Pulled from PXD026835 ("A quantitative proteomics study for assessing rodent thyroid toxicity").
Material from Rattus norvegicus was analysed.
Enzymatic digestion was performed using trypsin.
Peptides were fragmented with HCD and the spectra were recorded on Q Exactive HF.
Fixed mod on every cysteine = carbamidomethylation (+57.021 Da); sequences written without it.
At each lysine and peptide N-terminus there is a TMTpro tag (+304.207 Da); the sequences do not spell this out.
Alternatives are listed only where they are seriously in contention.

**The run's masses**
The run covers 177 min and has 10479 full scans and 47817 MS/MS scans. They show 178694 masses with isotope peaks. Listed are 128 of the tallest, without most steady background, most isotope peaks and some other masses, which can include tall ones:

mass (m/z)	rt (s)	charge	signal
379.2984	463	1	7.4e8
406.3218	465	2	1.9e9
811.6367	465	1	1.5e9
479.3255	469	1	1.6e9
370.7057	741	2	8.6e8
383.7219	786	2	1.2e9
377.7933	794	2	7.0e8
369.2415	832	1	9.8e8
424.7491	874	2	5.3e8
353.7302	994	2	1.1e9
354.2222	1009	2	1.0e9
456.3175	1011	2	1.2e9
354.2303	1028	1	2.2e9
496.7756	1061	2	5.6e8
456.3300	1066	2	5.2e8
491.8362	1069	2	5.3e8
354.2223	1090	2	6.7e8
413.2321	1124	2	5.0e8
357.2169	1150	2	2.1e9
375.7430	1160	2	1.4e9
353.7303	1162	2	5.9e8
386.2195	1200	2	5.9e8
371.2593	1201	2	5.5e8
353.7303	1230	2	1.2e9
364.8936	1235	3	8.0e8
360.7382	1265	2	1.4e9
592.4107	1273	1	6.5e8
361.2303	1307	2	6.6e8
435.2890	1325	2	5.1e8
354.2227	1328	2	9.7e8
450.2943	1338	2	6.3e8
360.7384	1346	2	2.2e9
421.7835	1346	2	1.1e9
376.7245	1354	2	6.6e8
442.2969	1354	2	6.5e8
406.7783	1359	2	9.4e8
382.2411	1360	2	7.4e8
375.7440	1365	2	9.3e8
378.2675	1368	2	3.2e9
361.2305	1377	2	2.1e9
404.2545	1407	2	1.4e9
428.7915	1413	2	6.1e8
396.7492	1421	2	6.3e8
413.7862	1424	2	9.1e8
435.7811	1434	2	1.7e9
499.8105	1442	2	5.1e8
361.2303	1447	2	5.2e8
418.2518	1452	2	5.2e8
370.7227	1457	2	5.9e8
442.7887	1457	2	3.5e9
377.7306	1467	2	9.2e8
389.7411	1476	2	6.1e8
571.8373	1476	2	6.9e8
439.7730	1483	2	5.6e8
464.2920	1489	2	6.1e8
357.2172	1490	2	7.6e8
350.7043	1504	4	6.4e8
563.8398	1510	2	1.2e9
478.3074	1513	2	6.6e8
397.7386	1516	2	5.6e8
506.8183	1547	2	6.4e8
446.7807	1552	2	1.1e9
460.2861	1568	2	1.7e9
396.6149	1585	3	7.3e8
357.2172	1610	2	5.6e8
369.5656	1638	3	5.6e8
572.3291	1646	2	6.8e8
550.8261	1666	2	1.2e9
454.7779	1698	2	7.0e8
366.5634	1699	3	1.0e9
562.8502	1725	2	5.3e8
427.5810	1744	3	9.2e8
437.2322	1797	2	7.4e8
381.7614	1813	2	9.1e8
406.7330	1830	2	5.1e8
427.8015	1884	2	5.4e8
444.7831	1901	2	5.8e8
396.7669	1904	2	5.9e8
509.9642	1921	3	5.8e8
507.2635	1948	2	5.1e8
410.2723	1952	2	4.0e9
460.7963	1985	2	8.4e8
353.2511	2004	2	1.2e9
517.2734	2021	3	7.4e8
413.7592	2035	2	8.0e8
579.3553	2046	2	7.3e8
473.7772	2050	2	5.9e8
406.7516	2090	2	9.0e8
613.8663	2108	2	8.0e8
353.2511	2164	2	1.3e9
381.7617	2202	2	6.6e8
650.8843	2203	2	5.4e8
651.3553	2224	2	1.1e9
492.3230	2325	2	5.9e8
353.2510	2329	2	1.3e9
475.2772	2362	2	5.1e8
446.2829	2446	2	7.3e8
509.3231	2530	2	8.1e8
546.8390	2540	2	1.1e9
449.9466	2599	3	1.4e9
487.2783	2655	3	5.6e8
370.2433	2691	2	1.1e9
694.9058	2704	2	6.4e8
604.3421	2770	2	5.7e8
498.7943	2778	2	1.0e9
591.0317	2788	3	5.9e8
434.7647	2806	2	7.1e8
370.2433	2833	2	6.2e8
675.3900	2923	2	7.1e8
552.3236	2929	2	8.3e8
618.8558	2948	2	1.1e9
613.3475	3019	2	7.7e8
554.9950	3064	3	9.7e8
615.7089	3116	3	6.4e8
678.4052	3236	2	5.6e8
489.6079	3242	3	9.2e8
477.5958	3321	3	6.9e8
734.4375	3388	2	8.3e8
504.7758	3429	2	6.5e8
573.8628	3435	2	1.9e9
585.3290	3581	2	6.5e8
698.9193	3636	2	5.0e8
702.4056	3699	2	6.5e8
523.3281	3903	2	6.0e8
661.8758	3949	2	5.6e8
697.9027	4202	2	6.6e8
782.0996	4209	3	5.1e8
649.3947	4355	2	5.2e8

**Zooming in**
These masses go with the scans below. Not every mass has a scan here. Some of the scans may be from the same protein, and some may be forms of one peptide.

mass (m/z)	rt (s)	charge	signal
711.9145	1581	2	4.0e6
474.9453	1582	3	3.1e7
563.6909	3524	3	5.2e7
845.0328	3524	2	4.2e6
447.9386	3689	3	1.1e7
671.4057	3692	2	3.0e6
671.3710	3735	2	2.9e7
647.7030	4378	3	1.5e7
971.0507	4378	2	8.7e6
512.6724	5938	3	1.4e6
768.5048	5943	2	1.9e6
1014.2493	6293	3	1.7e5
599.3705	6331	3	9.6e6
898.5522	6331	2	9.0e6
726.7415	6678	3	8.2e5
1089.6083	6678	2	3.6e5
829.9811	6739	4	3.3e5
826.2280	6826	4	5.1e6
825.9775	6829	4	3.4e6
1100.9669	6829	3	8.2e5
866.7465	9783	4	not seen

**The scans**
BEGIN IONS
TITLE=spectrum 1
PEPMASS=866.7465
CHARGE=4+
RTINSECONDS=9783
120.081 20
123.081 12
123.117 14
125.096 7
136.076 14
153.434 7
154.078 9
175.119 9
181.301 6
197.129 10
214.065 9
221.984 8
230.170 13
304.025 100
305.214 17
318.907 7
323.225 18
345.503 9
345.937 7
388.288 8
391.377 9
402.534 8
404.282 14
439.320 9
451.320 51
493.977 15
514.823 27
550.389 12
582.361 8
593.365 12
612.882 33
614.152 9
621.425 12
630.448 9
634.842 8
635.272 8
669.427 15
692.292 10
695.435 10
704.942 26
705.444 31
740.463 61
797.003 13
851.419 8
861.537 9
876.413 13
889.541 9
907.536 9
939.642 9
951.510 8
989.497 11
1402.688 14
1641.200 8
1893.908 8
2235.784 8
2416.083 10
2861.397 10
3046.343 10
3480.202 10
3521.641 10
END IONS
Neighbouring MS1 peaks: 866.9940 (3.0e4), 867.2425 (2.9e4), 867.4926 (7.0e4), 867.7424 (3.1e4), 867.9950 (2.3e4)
Peptide call: YQKPVLAAIQGVALGGGLELALGCHYR selected as M+1
Posterior probability: 99%
Source protein: Peroxisomal bifunctional enzyme (Ehhadh, P07896)
Ions assigned: 740.463 -> b8²⁺; 612.882 -> b5²⁺; 705.444 -> b7²⁺ isotope; 514.823 -> b3²⁺; 704.942 -> b7²⁺; 305.214 -> intact tag; 669.427 -> b6²⁺; 136.076 -> imm(Y); 1402.688 -> y13; 797.003 -> b9²⁺; 876.413 -> y7; 989.497 -> y8; 692.292 -> y5; 889.541 -> b11²⁺; 175.119 -> y1; 635.272 -> y4

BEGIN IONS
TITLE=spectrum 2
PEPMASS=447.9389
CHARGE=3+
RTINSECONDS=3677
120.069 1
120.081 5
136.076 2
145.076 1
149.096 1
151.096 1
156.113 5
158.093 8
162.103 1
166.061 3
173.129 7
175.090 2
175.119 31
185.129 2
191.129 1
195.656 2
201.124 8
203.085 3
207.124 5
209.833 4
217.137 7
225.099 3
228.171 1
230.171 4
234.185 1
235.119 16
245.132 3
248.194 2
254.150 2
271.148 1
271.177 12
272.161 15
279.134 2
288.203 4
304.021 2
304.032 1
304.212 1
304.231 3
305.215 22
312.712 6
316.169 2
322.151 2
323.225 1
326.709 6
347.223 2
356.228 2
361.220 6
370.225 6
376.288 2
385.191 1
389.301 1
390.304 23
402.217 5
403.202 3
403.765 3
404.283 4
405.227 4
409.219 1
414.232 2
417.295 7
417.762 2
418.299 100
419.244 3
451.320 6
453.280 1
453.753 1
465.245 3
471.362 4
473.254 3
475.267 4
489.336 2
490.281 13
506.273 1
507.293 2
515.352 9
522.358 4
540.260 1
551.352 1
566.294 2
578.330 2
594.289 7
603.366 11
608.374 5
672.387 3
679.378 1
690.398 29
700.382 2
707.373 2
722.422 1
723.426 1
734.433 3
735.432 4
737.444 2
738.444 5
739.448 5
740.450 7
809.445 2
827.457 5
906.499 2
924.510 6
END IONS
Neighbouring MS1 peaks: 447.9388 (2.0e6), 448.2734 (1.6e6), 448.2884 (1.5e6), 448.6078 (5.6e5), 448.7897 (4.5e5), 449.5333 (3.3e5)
Peptide call: LPHSLAMIR
Posterior probability: 99%
Source protein: Peroxisomal bifunctional enzyme (Ehhadh, P07896)
Ions assigned: 418.299 -> b1; 175.119 -> y1; 690.398 -> y6; 390.304 -> a1; 305.215 -> intact tag; 235.119 -> int. PH; 272.161 -> int. SLA; 490.281 -> y4; 271.177 -> y2-NH3; 603.366 -> y5; 515.352 -> b2; 158.093 -> y1-NH3; 201.124 -> int. SL; 173.129 -> int. SL-CO; 217.137 -> int. MI-CO; 370.225 -> b4²⁺; 924.510 -> y8; 361.220 -> b4-H2O²⁺; 326.709 -> b3²⁺; 739.448 -> b4; 827.457 -> y7; 207.124 -> int. PH-CO; 402.217 -> y3-NH3; 288.203 -> y2; 405.227 -> y7-H2O²⁺; 419.244 -> y3; 672.387 -> y6-H2O; 403.202 -> int. SLAM; 203.085 -> int. AM; 225.099 -> int. HS; 245.132 -> int. MI; 473.254 -> y4-NH3; 316.169 -> int. LAM; 417.762 -> b5-H2O²⁺; 175.090 -> int. AM-CO; 185.129 -> int. LA; 414.232 -> y7²⁺; 322.151 -> int. PHS; 809.445 -> y7-H2O; 906.499 -> y8-H2O; 254.150 -> int. SLA-H2O; 409.219 -> int. HSLA; 453.280 -> b6-H2O²⁺; 453.753 -> y8-H2O²⁺; 506.273 -> int. PHSLA

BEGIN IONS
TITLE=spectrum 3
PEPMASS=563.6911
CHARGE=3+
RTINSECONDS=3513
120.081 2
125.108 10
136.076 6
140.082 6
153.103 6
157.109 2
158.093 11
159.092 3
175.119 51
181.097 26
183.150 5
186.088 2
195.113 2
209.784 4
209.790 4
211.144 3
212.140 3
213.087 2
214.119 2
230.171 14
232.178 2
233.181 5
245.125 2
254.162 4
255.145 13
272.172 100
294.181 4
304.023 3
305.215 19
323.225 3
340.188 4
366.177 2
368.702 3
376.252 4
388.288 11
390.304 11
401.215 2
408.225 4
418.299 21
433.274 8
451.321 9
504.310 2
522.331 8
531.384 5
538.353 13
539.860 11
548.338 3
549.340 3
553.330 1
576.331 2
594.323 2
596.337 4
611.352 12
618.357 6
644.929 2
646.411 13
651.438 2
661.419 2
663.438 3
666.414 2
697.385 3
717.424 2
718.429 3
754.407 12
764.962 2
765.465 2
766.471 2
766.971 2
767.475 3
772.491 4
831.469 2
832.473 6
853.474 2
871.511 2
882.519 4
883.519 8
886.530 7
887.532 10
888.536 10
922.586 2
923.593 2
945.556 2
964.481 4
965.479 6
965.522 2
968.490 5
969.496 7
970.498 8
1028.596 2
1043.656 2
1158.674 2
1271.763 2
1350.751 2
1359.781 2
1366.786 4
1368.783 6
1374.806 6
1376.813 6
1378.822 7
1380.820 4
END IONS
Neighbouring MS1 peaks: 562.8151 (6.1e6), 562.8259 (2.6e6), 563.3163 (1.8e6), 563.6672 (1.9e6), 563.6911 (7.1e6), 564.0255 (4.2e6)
Peptide call: IIDKPIEPR
Posterior probability: 99%
Source protein: Peroxisomal bifunctional enzyme (Ehhadh, P07896)
Ions assigned: 272.172 -> y2; 175.119 -> y1; 418.299 -> b1; 305.215 -> intact tag; 646.411 -> b3; 255.145 -> y2-NH3; 611.352 -> y5; 158.093 -> y1-NH3; 390.304 -> a1; 539.860 -> b4²⁺; 522.331 -> y6²⁺; 531.384 -> b2; 183.150 -> int. PI-CO; 254.162 -> y2-H2O; 340.188 -> int. PIE; 772.491 -> int. KPIE; 548.338 -> int. DK; 211.144 -> int. PI; 1043.656 -> y6; 157.109 -> y1-H2O; 644.929 -> b6²⁺; 1271.763 -> y8; 661.419 -> int. IDK; 401.215 -> y3; 1158.674 -> y7; 594.323 -> y5-NH3

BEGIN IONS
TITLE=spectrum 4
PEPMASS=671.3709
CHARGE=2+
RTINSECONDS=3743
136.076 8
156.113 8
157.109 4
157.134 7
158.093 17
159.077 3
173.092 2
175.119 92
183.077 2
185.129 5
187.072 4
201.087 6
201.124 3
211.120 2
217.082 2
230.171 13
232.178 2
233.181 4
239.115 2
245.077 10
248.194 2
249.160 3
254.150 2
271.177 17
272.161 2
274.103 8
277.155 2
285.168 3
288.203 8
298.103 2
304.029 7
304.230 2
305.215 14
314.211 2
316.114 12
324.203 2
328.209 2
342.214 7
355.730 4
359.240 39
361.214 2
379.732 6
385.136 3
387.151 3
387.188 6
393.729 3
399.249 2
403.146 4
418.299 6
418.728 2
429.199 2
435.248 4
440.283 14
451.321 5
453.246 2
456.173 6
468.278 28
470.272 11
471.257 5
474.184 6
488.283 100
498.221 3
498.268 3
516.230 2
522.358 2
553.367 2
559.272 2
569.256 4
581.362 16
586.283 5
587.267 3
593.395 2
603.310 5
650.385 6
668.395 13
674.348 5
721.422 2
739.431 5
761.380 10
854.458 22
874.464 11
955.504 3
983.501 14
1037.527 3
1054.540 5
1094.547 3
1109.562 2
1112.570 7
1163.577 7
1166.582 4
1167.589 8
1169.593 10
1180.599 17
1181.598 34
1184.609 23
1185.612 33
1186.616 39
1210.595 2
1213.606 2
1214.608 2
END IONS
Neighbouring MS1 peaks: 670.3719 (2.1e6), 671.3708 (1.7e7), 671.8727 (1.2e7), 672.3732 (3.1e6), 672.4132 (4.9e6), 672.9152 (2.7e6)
Peptide call: YLSADEALR
Posterior probability: 99%
Source protein: Peroxisomal bifunctional enzyme (Ehhadh, P07896)
Ions assigned: 488.283 -> y4; 175.119 -> y1; 359.240 -> y3; 468.278 -> b1; 854.458 -> b5; 158.093 -> y1-NH3; 271.177 -> y2-NH3; 581.362 -> b2; 305.215 -> intact tag; 983.501 -> b6; 440.283 -> a1; 668.395 -> b3; 316.114 -> int. ADE; 470.272 -> y4-H2O; 874.464 -> y8; 761.380 -> y7; 245.077 -> int. DE; 136.076 -> imm(Y); 288.203 -> y2; 274.103 -> int. SAD; 157.134 -> int. AL-CO; 342.214 -> y3-NH3; 650.385 -> b3-H2O; 201.087 -> int. EA; 387.188 -> int. LSAD; 739.431 -> b4; 674.348 -> y6; 603.310 -> y5; 586.283 -> y5-NH3; 1054.540 -> b7; 185.129 -> int. AL; 471.257 -> y4-NH3; 157.109 -> y1-H2O; 187.072 -> int. AD; 403.146 -> int. SADE; 955.504 -> a6; 159.077 -> int. SA; 201.124 -> int. LS; 387.151 -> int. ADEA; 553.367 -> a2; 183.077 -> int. EA-H2O; 217.082 -> int. DE-CO; 272.161 -> int. LSA; 254.150 -> int. LSA-H2O; 173.092 -> int. EA-CO; 298.103 -> int. ADE-H2O; 429.199 -> int. DEAL; 721.422 -> b4-H2O

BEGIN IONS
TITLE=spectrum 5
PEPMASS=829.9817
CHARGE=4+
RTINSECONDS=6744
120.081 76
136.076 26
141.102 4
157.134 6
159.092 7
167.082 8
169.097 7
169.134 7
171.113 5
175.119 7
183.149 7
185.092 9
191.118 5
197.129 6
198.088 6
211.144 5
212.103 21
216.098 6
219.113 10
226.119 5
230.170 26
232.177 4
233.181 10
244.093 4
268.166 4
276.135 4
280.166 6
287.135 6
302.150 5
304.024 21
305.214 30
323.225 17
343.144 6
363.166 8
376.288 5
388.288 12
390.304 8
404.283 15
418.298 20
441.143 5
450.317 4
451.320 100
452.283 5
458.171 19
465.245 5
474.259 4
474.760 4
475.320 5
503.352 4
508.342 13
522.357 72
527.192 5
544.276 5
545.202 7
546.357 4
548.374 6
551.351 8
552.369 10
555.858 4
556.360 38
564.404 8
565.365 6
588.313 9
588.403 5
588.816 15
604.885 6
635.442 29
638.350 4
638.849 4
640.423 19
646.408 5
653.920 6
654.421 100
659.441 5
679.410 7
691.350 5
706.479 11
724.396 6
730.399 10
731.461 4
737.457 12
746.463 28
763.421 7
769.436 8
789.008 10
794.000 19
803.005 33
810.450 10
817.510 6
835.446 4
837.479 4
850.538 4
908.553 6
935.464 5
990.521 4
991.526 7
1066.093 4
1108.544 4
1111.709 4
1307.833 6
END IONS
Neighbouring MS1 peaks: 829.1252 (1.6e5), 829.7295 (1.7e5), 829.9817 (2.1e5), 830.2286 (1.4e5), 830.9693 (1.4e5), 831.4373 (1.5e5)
Peptide call: IFNKPVPSLPNM(ox)DSVFAEAIAK
Posterior probability: 90%
Source protein: Peroxisomal bifunctional enzyme (Ehhadh, P07896)
Ions assigned: 451.320 -> y1; 654.421 -> b6²⁺; 120.081 -> imm(F); 522.357 -> y2; 556.360 -> b4²⁺; 803.005 -> b9²⁺; 305.214 -> intact tag; 635.442 -> y3; 746.463 -> b8²⁺; 212.103 -> int. PN; 418.298 -> b1; 794.000 -> b9-H2O²⁺; 737.457 -> b8-H2O²⁺; 706.479 -> y4; 219.113 -> int. FA; 185.092 -> int. PS; 167.082 -> int. PS-H2O; 390.304 -> a1; 679.410 -> b3; 183.149 -> int. LP-CO; 169.134 -> int. PV-CO; 817.510 -> y5-H2O; 604.885 -> b5²⁺; 1307.833 -> b6; 908.553 -> b11²⁺; 565.365 -> b2; 197.129 -> int. PV; 191.118 -> int. FA-CO; 211.144 -> int. LP; 1111.709 -> b4

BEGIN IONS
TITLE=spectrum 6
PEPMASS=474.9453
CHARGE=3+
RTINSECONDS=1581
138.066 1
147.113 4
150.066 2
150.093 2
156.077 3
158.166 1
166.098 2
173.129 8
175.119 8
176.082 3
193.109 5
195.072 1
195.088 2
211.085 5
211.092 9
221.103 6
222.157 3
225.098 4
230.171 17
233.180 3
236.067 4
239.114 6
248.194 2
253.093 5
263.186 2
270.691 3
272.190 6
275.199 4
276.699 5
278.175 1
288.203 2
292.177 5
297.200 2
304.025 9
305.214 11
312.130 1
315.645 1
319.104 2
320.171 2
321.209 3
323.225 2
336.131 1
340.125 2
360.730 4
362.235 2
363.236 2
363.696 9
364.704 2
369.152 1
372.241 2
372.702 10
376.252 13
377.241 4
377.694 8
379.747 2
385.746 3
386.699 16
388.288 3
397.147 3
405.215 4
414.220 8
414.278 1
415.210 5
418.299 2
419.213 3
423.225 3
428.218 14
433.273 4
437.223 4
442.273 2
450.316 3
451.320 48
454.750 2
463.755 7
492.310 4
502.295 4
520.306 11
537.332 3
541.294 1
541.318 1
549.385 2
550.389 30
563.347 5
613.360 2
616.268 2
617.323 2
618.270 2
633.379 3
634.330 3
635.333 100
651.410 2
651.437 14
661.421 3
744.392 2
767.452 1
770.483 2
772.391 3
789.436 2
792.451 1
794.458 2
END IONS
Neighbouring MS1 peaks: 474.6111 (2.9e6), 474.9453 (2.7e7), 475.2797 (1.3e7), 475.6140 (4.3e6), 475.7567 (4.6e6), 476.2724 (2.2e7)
Peptide call: AGSDHTVK
Posterior probability: 99%
Source protein: Peroxisomal bifunctional enzyme (Ehhadh, P07896)
Ions assigned: 635.333 -> b4; 451.320 -> y1; 550.389 -> y2; 386.699 -> b5²⁺; 651.437 -> y3; 428.218 -> b6-H2O²⁺; 376.252 -> b1; 305.214 -> intact tag; 520.306 -> b3; 377.694 -> b5-H2O²⁺; 221.103 -> int. HT-H2O; 239.114 -> int. HT; 253.093 -> int. DH; 433.273 -> b2; 225.098 -> int. DH-CO; 437.223 -> b6²⁺; 502.295 -> b3-H2O; 492.310 -> a3; 772.391 -> b5; 397.147 -> int. GSDH; 385.746 -> y4-H2O²⁺; 744.392 -> a5; 340.125 -> int. SDH; 617.323 -> b4-H2O; 770.483 -> y4-H2O

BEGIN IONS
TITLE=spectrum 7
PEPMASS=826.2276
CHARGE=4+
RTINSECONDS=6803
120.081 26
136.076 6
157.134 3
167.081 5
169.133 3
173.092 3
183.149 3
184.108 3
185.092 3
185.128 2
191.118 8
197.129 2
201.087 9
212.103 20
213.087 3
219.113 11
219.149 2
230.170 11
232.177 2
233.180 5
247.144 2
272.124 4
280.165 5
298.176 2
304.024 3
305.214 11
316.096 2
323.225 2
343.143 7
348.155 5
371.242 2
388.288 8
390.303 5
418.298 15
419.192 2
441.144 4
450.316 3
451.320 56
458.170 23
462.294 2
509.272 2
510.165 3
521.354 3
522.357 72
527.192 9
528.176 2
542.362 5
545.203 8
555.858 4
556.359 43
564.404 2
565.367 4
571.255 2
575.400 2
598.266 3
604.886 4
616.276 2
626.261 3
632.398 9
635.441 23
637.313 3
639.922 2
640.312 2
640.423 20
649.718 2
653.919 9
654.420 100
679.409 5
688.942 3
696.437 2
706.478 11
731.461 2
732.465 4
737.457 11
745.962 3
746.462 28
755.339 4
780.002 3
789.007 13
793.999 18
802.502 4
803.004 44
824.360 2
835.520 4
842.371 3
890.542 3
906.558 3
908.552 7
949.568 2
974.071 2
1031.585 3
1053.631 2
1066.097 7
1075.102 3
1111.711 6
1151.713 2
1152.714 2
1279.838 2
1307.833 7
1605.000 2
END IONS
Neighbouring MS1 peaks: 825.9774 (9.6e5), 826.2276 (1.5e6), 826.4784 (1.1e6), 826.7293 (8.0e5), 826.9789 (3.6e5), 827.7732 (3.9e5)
Peptide call: IFNKPVPSLPNMDSVFAEAIAK selected as M+1
Posterior probability: 99%
Source protein: Peroxisomal bifunctional enzyme (Ehhadh, P07896)
Ions assigned: 654.420 -> b6²⁺; 522.357 -> y2; 451.320 -> y1; 803.004 -> b9²⁺; 556.359 -> b4²⁺; 746.462 -> b8²⁺; 120.081 -> imm(F); 635.441 -> y3; 458.170 -> int. PNMD; 212.103 -> int. PN; 793.999 -> b9-H2O²⁺; 418.298 -> b1; 706.478 -> y4; 219.113 -> int. FA; 305.214 -> intact tag; 737.457 -> b8-H2O²⁺; 201.087 -> int. AE; 191.118 -> int. FA-CO; 545.203 -> int. PNMDS; 1066.097 -> b14-H2O²⁺; 343.143 -> int. PNM; 1307.833 -> b6; 908.552 -> b11²⁺; 1111.711 -> b4; 348.155 -> int. FAE; 390.303 -> a1; 679.409 -> b3; 167.081 -> int. PS-H2O; 280.165 -> int. PSL-H2O; 565.367 -> b2; 272.124 -> int. AEA; 604.886 -> b5²⁺; 835.520 -> y5; 1075.102 -> b14²⁺; 906.558 -> y6; 169.133 -> int. PV-CO; 185.092 -> int. PS; 184.108 -> int. PN-CO; 173.092 -> int. AE-CO; 1031.585 -> b13²⁺; 157.134 -> int. AI-CO; 197.129 -> int. PV; 509.272 -> int. PSLPN; 419.192 -> int. FAEA; 640.312 -> int. PSLPNM; 247.144 -> int. VF; 974.071 -> b12²⁺; 1053.631 -> y7; 1605.000 -> b9; 298.176 -> int. PSL; 1279.838 -> a6; 185.128 -> int. AI; 219.149 -> int. VF-CO

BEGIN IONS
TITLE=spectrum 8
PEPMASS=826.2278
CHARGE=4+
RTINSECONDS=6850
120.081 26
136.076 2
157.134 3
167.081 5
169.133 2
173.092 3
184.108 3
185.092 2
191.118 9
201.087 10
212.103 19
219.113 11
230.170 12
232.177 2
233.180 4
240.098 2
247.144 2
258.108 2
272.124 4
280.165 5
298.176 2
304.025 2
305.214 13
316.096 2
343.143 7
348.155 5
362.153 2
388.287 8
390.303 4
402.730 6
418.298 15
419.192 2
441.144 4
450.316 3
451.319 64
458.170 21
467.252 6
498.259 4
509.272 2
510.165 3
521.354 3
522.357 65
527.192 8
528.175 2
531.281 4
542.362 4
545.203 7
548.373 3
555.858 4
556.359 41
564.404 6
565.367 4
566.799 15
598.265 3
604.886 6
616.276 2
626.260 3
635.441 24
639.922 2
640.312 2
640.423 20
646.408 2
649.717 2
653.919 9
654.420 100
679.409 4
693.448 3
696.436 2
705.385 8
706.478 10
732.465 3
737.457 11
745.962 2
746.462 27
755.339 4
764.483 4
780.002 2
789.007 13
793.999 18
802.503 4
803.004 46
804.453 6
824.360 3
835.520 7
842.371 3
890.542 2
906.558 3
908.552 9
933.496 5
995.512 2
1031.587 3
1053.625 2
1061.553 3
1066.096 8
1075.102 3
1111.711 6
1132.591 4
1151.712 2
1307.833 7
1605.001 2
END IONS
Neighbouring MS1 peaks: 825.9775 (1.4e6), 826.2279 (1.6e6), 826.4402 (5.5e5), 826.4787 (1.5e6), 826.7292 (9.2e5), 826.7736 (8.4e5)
Peptide call: IFNKPVPSLPNMDSVFAEAIAK selected as M+1
Posterior probability: 99%
Source protein: Peroxisomal bifunctional enzyme (Ehhadh, P07896)
Ions assigned: 654.420 -> b6²⁺; 522.357 -> y2; 451.319 -> y1; 803.004 -> b9²⁺; 556.359 -> b4²⁺; 746.462 -> b8²⁺; 120.081 -> imm(F); 635.441 -> y3; 458.170 -> int. PNMD; 212.103 -> int. PN; 793.999 -> b9-H2O²⁺; 418.298 -> b1; 305.214 -> intact tag; 219.113 -> int. FA; 737.457 -> b8-H2O²⁺; 706.478 -> y4; 201.087 -> int. AE; 191.118 -> int. FA-CO; 908.552 -> b11²⁺; 1066.096 -> b14-H2O²⁺; 545.203 -> int. PNMDS; 835.520 -> y5; 343.143 -> int. PNM; 1307.833 -> b6; 1111.711 -> b4; 604.886 -> b5²⁺; 167.081 -> int. PS-H2O; 348.155 -> int. FAE; 280.165 -> int. PSL-H2O; 272.124 -> int. AEA; 679.409 -> b3; 390.303 -> a1; 565.367 -> b2; 906.558 -> y6; 1075.102 -> b14²⁺; 184.108 -> int. PN-CO; 173.092 -> int. AE-CO; 1031.587 -> b13²⁺; 509.272 -> int. PSLPN; 185.092 -> int. PS; 419.192 -> int. FAEA; 640.312 -> int. PSLPNM; 298.176 -> int. PSL; 247.144 -> int. VF; 1605.001 -> b9; 1053.625 -> y7

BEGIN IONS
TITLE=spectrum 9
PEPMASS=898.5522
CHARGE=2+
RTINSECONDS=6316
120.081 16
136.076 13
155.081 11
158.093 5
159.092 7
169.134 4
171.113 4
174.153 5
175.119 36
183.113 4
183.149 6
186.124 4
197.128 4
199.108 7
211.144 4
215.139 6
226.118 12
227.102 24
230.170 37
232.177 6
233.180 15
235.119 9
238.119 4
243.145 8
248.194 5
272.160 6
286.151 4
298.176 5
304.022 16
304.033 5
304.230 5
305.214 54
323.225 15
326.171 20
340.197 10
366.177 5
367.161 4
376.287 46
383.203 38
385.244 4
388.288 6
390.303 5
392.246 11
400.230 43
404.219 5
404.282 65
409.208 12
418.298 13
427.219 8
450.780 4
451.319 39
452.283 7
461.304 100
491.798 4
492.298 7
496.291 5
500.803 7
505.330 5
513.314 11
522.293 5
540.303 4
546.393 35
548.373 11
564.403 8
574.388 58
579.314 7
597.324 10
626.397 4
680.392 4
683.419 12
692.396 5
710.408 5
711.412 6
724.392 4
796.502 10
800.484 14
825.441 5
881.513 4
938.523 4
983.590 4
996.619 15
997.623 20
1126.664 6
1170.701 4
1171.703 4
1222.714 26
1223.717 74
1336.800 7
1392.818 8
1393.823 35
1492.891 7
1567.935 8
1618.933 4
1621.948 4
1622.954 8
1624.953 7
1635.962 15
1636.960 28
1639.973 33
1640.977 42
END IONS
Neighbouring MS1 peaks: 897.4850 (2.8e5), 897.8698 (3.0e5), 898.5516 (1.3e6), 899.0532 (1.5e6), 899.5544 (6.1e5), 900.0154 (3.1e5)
Peptide call: VGLPEVTLGILPGAR
Posterior probability: 99%
Source protein: Peroxisomal bifunctional enzyme (Ehhadh, P07896)
Ions assigned: 461.304 -> b2; 404.282 -> b1; 574.388 -> b3; 305.214 -> intact tag; 376.287 -> a1; 400.230 -> y4; 383.203 -> y4-NH3; 175.119 -> y1; 546.393 -> a3; 1222.714 -> y12; 326.171 -> int. PEV; 996.619 -> y10; 800.484 -> b5; 226.118 -> int. PGA; 683.419 -> y7; 513.314 -> y5; 597.324 -> int. PEVTLG; 796.502 -> y8; 427.219 -> int. PEVT; 1392.818 -> y14; 272.160 -> int. TLG; 158.093 -> y1-NH3; 496.291 -> y5-NH3; 1171.703 -> b9 isotope; 286.151 -> y3-NH3; 1170.701 -> b9; 626.397 -> y6; 540.303 -> int. PEVTL; 385.244 -> int. TLGI

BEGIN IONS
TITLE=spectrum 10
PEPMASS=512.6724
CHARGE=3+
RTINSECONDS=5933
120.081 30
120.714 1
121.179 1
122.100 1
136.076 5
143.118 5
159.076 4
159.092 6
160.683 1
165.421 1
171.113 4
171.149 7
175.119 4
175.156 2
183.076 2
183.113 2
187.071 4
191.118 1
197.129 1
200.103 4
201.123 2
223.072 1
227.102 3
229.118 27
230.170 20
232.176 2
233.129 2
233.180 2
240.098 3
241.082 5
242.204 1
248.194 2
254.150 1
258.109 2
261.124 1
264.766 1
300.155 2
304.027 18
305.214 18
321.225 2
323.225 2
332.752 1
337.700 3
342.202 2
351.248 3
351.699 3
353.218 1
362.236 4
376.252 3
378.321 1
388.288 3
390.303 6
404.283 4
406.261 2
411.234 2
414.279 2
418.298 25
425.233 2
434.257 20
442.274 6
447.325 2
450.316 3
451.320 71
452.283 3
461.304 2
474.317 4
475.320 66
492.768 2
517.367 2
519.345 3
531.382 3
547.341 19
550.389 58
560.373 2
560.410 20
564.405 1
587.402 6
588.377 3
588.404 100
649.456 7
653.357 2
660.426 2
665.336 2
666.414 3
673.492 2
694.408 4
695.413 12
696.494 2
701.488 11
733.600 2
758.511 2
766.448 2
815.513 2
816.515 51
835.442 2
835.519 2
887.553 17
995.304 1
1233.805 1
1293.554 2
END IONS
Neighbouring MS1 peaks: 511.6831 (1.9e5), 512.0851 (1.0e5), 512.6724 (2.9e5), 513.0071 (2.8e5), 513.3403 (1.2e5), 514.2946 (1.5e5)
Peptide call: LGILDAVVK
Posterior probability: 99%
Source protein: Peroxisomal bifunctional enzyme (Ehhadh, P07896)
Ions assigned: 588.404 -> b3; 451.320 -> y1; 475.320 -> b2; 550.389 -> y2; 816.515 -> b5; 229.118 -> int. LD; 418.298 -> b1; 560.410 -> a3; 305.214 -> intact tag; 887.553 -> b6; 701.488 -> b4; 649.456 -> y3; 390.303 -> a1; 143.118 -> int. GI-CO; 159.076 -> int. DA-CO; 187.071 -> int. DA; 171.113 -> int. GI; 300.155 -> int. LDA; 201.123 -> int. LD-CO; 342.202 -> int. ILD; 447.325 -> a2; 673.492 -> a4; 835.519 -> y5

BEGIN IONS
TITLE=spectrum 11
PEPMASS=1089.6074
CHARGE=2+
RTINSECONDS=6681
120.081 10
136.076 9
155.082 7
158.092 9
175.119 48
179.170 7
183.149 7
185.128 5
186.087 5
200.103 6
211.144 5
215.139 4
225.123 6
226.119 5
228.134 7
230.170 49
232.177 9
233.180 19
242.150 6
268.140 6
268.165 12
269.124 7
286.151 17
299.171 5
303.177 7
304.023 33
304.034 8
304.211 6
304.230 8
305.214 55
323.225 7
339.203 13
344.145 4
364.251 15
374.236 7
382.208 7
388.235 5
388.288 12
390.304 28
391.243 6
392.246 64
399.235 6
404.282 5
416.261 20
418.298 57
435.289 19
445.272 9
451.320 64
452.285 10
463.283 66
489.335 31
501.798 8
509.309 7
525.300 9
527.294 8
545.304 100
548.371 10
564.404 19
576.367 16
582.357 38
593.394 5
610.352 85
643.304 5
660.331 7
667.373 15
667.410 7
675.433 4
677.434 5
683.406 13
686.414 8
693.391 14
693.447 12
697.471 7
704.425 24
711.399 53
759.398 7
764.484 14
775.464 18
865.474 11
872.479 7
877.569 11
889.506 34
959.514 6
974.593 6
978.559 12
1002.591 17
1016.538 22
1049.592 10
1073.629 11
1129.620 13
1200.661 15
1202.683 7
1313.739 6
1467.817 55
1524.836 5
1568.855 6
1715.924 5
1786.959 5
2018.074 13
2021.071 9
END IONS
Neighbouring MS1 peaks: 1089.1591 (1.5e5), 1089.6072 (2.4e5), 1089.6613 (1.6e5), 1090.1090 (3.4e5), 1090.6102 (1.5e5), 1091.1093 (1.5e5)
Peptide call: SAFTPGLALGSLVDEIQR
Posterior probability: 99%
Source protein: Peroxisomal bifunctional enzyme (Ehhadh, P07896)
Ions assigned: 545.304 -> y4; 610.352 -> b3; 463.283 -> b2; 392.246 -> b1; 1467.817 -> y14; 305.214 -> intact tag; 711.399 -> b4; 175.119 -> y1; 582.357 -> a3; 1016.538 -> y9; 416.261 -> y3; 435.289 -> a2; 286.151 -> y2-NH3; 1200.661 -> y11; 364.251 -> a1; 693.391 -> b4-H2O; 1129.620 -> y10; 683.406 -> a4; 339.203 -> int. PGLA; 268.165 -> int. PGL; 978.559 -> b7; 865.474 -> b6; 452.285 -> int. PGLAL; 1049.592 -> b8; 120.081 -> imm(F); 445.272 -> b2-H2O; 158.092 -> y1-NH3; 527.294 -> y4-H2O; 155.082 -> int. PG; 303.177 -> y2; 660.331 -> y5; 872.479 -> y7; 759.398 -> y6; 509.309 -> int. PGLALG; 399.235 -> y3-NH3; 1568.855 -> y15; 959.514 -> y8; 242.150 -> int. IQ; 1313.739 -> y12; 1786.959 -> y17; 1715.924 -> y16; 643.304 -> y5-NH3; 185.128 -> int. LA; 344.145 -> int. VDE

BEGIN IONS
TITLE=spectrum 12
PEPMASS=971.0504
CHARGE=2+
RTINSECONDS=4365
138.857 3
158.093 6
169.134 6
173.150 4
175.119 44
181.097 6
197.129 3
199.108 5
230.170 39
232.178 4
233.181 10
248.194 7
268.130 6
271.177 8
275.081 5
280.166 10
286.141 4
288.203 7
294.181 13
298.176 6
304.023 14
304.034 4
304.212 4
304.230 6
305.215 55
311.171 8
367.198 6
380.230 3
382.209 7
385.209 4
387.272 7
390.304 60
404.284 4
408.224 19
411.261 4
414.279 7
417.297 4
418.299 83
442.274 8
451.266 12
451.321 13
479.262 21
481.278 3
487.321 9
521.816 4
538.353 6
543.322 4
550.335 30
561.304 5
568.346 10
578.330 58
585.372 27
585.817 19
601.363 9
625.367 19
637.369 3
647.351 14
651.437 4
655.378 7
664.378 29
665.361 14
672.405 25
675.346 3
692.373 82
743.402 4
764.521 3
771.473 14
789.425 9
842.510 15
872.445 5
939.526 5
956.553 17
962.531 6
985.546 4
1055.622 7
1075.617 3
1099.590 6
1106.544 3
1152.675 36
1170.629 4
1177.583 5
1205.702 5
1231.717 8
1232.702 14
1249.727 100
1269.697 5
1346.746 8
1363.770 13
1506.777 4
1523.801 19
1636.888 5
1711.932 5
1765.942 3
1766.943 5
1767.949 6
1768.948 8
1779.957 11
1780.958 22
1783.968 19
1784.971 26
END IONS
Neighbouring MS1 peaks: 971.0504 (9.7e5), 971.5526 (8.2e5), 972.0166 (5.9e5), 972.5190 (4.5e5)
Peptide call: LCNPPVNAVSPTVIR
Posterior probability: 99%
Source protein: Peroxisomal bifunctional enzyme (Ehhadh, P07896)
Ions assigned: 1249.727 -> y12; 418.299 -> b1; 692.373 -> b3; 390.304 -> a1; 578.330 -> b2; 305.215 -> intact tag; 175.119 -> y1; 1152.675 -> y11; 550.335 -> a2; 664.378 -> a3; 585.372 -> y5; 672.405 -> y6; 479.262 -> int. PPVNA; 408.224 -> int. NPPV; 1523.801 -> y14; 625.367 -> y12²⁺; 956.553 -> y9; 842.510 -> y8; 771.473 -> y7; 1232.702 -> y12-NH3; 1363.770 -> y13; 294.181 -> int. PPV; 568.346 -> y5-NH3; 280.166 -> int. PTV-H2O; 789.425 -> b4; 271.177 -> y2-NH3; 1231.717 -> y12-H2O; 311.171 -> int. PVN; 1346.746 -> y13-NH3; 655.378 -> y6-NH3; 288.203 -> y2; 382.209 -> int. PVNA; 387.272 -> y3; 1055.622 -> y10; 962.531 -> p-NH3²⁺; 298.176 -> int. PTV; 169.134 -> int. PV-CO; 268.130 -> int. SPT-H2O; 181.097 -> int. PT-H2O; 1099.590 -> b7; 158.093 -> y1-NH3; 939.526 -> y9-NH3; 275.081 -> int. CN; 1269.697 -> b9; 199.108 -> int. PT; 286.141 -> int. SPT; 1170.629 -> b8; 985.546 -> b6; 1506.777 -> y14-NH3; 385.209 -> int. VSPT; 411.261 -> int. PTVI; 675.346 -> b3-NH3; 197.129 -> int. PV; 481.278 -> int. PVNAV

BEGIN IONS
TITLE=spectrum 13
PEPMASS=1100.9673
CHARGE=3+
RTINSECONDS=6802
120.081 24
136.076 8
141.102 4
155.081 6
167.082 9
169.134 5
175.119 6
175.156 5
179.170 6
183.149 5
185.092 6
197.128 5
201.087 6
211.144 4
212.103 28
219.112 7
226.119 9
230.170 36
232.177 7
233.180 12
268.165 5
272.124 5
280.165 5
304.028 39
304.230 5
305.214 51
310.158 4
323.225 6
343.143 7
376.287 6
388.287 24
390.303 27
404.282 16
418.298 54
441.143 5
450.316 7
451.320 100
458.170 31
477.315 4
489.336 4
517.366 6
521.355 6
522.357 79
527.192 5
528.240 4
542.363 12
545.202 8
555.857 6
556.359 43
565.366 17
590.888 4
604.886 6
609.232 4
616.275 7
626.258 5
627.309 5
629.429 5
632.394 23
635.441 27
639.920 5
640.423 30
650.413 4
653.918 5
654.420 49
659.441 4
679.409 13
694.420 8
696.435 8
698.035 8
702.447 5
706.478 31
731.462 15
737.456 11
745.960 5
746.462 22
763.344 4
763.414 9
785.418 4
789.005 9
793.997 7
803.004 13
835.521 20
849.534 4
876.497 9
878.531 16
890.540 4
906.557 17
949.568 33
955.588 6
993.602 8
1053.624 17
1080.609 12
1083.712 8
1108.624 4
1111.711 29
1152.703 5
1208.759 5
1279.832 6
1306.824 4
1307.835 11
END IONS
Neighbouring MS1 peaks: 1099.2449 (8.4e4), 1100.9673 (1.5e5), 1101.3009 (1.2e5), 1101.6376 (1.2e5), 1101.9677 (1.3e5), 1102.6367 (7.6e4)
Compared with scan 5, the neutral mass is about 16.02 Da lighter. Shared peaks include that scan's b6, b6²⁺, b8²⁺, b9²⁺, y1, y2, y3 and y4.
Peptide call: IFNKPVPSLPNMDSVFAEAIAK
Posterior probability: 99%
Source protein: Peroxisomal bifunctional enzyme (Ehhadh, P07896)
Ions assigned: 451.320 -> y1; 522.357 -> y2; 418.298 -> b1; 305.214 -> intact tag; 654.420 -> b6²⁺; 556.359 -> b4²⁺; 458.170 -> int. PNMD; 706.478 -> y4; 1111.711 -> b4; 212.103 -> int. PN; 390.303 -> a1; 635.441 -> y3; 120.081 -> imm(F); 746.462 -> b8²⁺; 835.521 -> y5; 906.557 -> y6; 1053.624 -> y7; 565.366 -> b2; 803.004 -> b9²⁺; 679.409 -> b3; 737.456 -> b8-H2O²⁺; 1307.835 -> b6; 167.082 -> int. PS-H2O; 545.202 -> int. PNMDS; 1083.712 -> a4; 694.420 -> int. FNK; 219.112 -> int. FA; 343.143 -> int. PNM; 793.997 -> b9-H2O²⁺; 604.886 -> b5²⁺; 185.092 -> int. PS; 201.087 -> int. AE; 1279.832 -> a6; 272.124 -> int. AEA; 1152.703 -> y8; 197.128 -> int. PV; 183.149 -> int. LP-CO; 629.429 -> int. KPV; 169.134 -> int. PV-CO; 1208.759 -> b5; 211.144 -> int. LP

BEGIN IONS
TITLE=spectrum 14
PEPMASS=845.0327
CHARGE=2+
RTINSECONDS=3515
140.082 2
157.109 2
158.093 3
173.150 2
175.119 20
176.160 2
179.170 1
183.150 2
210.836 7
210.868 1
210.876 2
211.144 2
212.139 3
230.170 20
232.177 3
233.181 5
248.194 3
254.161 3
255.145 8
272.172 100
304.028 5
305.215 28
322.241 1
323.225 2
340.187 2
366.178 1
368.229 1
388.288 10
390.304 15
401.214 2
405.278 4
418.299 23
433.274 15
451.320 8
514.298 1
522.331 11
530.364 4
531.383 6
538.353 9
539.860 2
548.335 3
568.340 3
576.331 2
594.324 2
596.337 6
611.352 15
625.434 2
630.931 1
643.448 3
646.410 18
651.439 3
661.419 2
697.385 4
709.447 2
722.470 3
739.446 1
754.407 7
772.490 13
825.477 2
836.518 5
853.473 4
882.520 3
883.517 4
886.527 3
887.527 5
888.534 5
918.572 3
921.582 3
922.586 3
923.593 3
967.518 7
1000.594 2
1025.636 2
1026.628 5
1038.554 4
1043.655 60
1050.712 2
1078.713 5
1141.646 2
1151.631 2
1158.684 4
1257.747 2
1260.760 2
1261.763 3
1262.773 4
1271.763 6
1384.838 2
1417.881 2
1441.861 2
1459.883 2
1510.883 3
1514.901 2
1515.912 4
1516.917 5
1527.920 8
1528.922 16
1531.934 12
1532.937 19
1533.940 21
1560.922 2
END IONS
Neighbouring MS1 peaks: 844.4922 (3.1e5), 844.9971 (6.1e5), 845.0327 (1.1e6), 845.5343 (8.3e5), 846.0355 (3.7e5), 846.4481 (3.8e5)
Same neutral mass as scan 3, at another charge and at about the same time. Shared peaks include scan 3's y1, y2, y3, y5, y6, y6²⁺, y7 and y8.
Peptide call: IIDKPIEPR
Posterior probability: 99%
Source protein: Peroxisomal bifunctional enzyme (Ehhadh, P07896)
Ions assigned: 272.172 -> y2; 1043.655 -> y6; 305.215 -> intact tag; 418.299 -> b1; 175.119 -> y1; 646.410 -> b3; 611.352 -> y5; 390.304 -> a1; 772.490 -> int. KPIE; 522.331 -> y6²⁺; 255.145 -> y2-NH3; 1271.763 -> y8; 531.383 -> b2; 1026.628 -> y6-NH3; 1078.713 -> b4; 836.518 -> p-NH3²⁺; 1158.684 -> y7; 530.364 -> int. KP; 643.448 -> int. KPI; 254.161 -> y2-H2O; 158.093 -> y1-NH3; 548.335 -> int. DK; 661.419 -> int. IDK; 183.150 -> int. PI-CO; 1417.881 -> b7; 1141.646 -> y7-NH3; 1025.636 -> y6-H2O; 709.447 -> b7²⁺; 594.324 -> y5-NH3; 1050.712 -> a4; 401.214 -> y3; 211.144 -> int. PI; 539.860 -> b4²⁺; 340.187 -> int. PIE; 157.109 -> y1-H2O; 514.298 -> y4
Probable second peptide in the scan: QYTGVNAISK, charge 2, m/z 845.00; its peaks: 451.320 -> y1; 538.353 -> y2; 596.337 -> b2; 651.439 -> y3; 697.385 -> b3; 722.470 -> y4; 754.407 -> b4; 853.473 -> b5; 967.518 -> b6; 1038.554 -> b7; 1151.631 -> b8

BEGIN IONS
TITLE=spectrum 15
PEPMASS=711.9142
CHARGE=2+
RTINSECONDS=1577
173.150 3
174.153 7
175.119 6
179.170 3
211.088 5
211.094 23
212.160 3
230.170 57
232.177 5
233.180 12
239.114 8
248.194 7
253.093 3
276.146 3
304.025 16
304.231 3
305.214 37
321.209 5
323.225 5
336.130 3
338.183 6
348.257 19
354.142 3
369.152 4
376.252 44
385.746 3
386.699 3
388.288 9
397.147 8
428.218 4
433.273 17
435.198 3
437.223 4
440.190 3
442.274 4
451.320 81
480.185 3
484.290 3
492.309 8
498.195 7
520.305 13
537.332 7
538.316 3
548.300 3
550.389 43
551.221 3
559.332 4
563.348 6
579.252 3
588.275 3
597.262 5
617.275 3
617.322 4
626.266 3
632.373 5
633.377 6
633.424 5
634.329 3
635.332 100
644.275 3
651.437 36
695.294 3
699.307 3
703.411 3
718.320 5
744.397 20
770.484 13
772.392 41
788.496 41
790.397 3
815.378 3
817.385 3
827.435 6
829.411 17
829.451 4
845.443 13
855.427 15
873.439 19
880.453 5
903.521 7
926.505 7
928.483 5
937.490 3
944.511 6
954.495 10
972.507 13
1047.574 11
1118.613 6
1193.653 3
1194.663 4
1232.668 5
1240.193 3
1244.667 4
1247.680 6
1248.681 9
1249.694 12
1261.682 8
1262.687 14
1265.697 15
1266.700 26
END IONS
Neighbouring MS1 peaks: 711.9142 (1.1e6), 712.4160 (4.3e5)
Same neutral mass as scan 6, in a different charge state and at about the same time. The peaks in common include that scan's b3, b4, b5, b5²⁺, b6²⁺, y1, y2 and y3.
Peptide call: AGSDHTVK
Posterior probability: 99%
Source protein: Peroxisomal bifunctional enzyme (Ehhadh, P07896)
Ions assigned: 635.332 -> b4; 451.320 -> y1; 376.252 -> b1; 550.389 -> y2; 772.392 -> b5; 788.496 -> y4; 305.214 -> intact tag; 651.437 -> y3; 744.397 -> a5; 873.439 -> b6; 348.257 -> a1; 433.273 -> b2; 855.427 -> b6-H2O; 845.443 -> a6; 520.305 -> b3; 770.484 -> y4-H2O; 972.507 -> b7; 1047.574 -> y7; 954.495 -> b7-H2O; 492.309 -> a3; 397.147 -> int. GSDH; 239.114 -> int. HT; 903.521 -> y5; 338.183 -> int. HTV; 944.511 -> a7; 633.424 -> y3-H2O; 437.223 -> b6²⁺; 428.218 -> b6-H2O²⁺; 617.322 -> b4-H2O; 354.142 -> int. DHT; 253.093 -> int. DH; 386.699 -> b5²⁺; 336.130 -> int. DHT-H2O; 385.746 -> y4-H2O²⁺

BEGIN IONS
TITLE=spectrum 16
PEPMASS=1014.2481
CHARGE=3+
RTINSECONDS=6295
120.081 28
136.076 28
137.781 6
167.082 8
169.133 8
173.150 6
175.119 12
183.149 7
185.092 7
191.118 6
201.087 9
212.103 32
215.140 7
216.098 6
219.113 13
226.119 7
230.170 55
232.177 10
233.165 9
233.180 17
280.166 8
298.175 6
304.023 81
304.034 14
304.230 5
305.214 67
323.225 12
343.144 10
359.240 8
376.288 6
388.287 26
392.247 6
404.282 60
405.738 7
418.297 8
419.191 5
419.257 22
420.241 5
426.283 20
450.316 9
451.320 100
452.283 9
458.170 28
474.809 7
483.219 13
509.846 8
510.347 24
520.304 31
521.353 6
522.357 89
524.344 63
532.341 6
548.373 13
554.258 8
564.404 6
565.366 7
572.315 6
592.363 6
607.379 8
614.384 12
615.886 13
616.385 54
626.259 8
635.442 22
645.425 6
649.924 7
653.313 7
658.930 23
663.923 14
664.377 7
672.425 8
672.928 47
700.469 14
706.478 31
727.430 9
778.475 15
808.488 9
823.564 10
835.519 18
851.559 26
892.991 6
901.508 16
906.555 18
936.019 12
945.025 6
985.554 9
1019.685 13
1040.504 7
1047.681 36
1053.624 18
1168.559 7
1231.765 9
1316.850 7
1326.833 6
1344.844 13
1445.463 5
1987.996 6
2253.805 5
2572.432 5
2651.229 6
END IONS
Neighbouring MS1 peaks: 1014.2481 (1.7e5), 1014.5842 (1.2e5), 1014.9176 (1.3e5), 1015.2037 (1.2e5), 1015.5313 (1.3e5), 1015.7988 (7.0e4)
Relative to scan 13, the neutral mass is about 260.16 Da lighter. Recurring here: that scan's y1, y2, y3, y4, y5, y6 and y7. Shifted by that mass, divided by the ion's charge: that scan's b3 to 419.257 (b1 here), b4 to 851.559 (b2 here), b4²⁺ to 426.283 (b2²⁺ here), b5²⁺ to 474.809 (b3²⁺ here), b6 to 1047.681 (b4 here).
Peptide call: NKPVPSLPNMDSVFAEAIAK
Posterior probability: 99%
Source protein: Peroxisomal bifunctional enzyme (Ehhadh, P07896)
Ions assigned: 451.320 -> y1; 522.357 -> y2; 305.214 -> intact tag; 524.344 -> b4²⁺; 616.385 -> b6²⁺; 672.928 -> b7²⁺; 1047.681 -> b4; 212.103 -> int. PN; 706.478 -> y4; 120.081 -> imm(F); 458.170 -> int. PNMD; 851.559 -> b2; 635.442 -> y3; 419.257 -> b1; 426.283 -> b2²⁺; 906.555 -> y6; 1053.624 -> y7; 835.519 -> y5; 901.508 -> b11²⁺; 778.475 -> b9²⁺; 663.923 -> b7-H2O²⁺; 219.113 -> int. FA; 1344.844 -> b7; 1019.685 -> a4; 936.019 -> b12-H2O²⁺; 823.564 -> a2; 343.144 -> int. PNM; 201.087 -> int. AE; 1231.765 -> b6; 985.554 -> b13-H2O²⁺; 607.379 -> b6-H2O²⁺; 167.082 -> int. PS-H2O; 280.166 -> int. PSL-H2O; 185.092 -> int. PS; 1316.850 -> a7; 474.809 -> b3²⁺; 1326.833 -> b7-H2O; 945.025 -> b12²⁺; 191.118 -> int. FA-CO; 892.991 -> b11-NH3²⁺; 298.175 -> int. PSL; 419.191 -> int. FAEA

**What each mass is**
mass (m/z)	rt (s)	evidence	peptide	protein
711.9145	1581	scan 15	AGSDHTVK	Ehhadh
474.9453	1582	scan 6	AGSDHTVK	Ehhadh
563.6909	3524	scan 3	IIDKPIEPR	Ehhadh
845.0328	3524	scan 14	IIDKPIEPR	Ehhadh
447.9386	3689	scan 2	LPHSLAMIR	Ehhadh
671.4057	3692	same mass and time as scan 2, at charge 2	LPHSLAMIR	Ehhadh
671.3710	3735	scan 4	YLSADEALR	Ehhadh
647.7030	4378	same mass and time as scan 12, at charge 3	LCNPPVNAVSPTVIR	Ehhadh
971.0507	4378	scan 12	LCNPPVNAVSPTVIR	Ehhadh
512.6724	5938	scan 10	LGILDAVVK	Ehhadh
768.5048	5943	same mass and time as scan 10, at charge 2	LGILDAVVK	Ehhadh
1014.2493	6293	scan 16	NKPVPSLPNMDSVFAEAIAK	Ehhadh
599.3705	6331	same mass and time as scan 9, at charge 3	VGLPEVTLGILPGAR	Ehhadh
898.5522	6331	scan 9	VGLPEVTLGILPGAR	Ehhadh
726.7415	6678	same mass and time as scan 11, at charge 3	SAFTPGLALGSLVDEIQR	Ehhadh
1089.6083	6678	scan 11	SAFTPGLALGSLVDEIQR	Ehhadh
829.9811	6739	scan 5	IFNKPVPSLPNM(ox)DSVFAEAIAK	Ehhadh
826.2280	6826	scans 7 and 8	IFNKPVPSLPNMDSVFAEAIAK selected as M+1	Ehhadh
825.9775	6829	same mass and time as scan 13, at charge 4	IFNKPVPSLPNMDSVFAEAIAK	Ehhadh
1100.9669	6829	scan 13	IFNKPVPSLPNMDSVFAEAIAK	Ehhadh
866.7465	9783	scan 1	YQKPVLAAIQGVALGGGLELALGCHYR selected as M+1	Ehhadh

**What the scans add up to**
- Scans 1, 2, 3, 4, 5, 6, 7, 8, 9, 10, 11, 12, 13, 14, 15 and 16: 11 peptides of Peroxisomal bifunctional enzyme (Ehhadh, P07896). These scans cover residues 7-30, 39-46, 67-111, 119-133, 156-173, 187-195 and 197-218 of its 722 residues.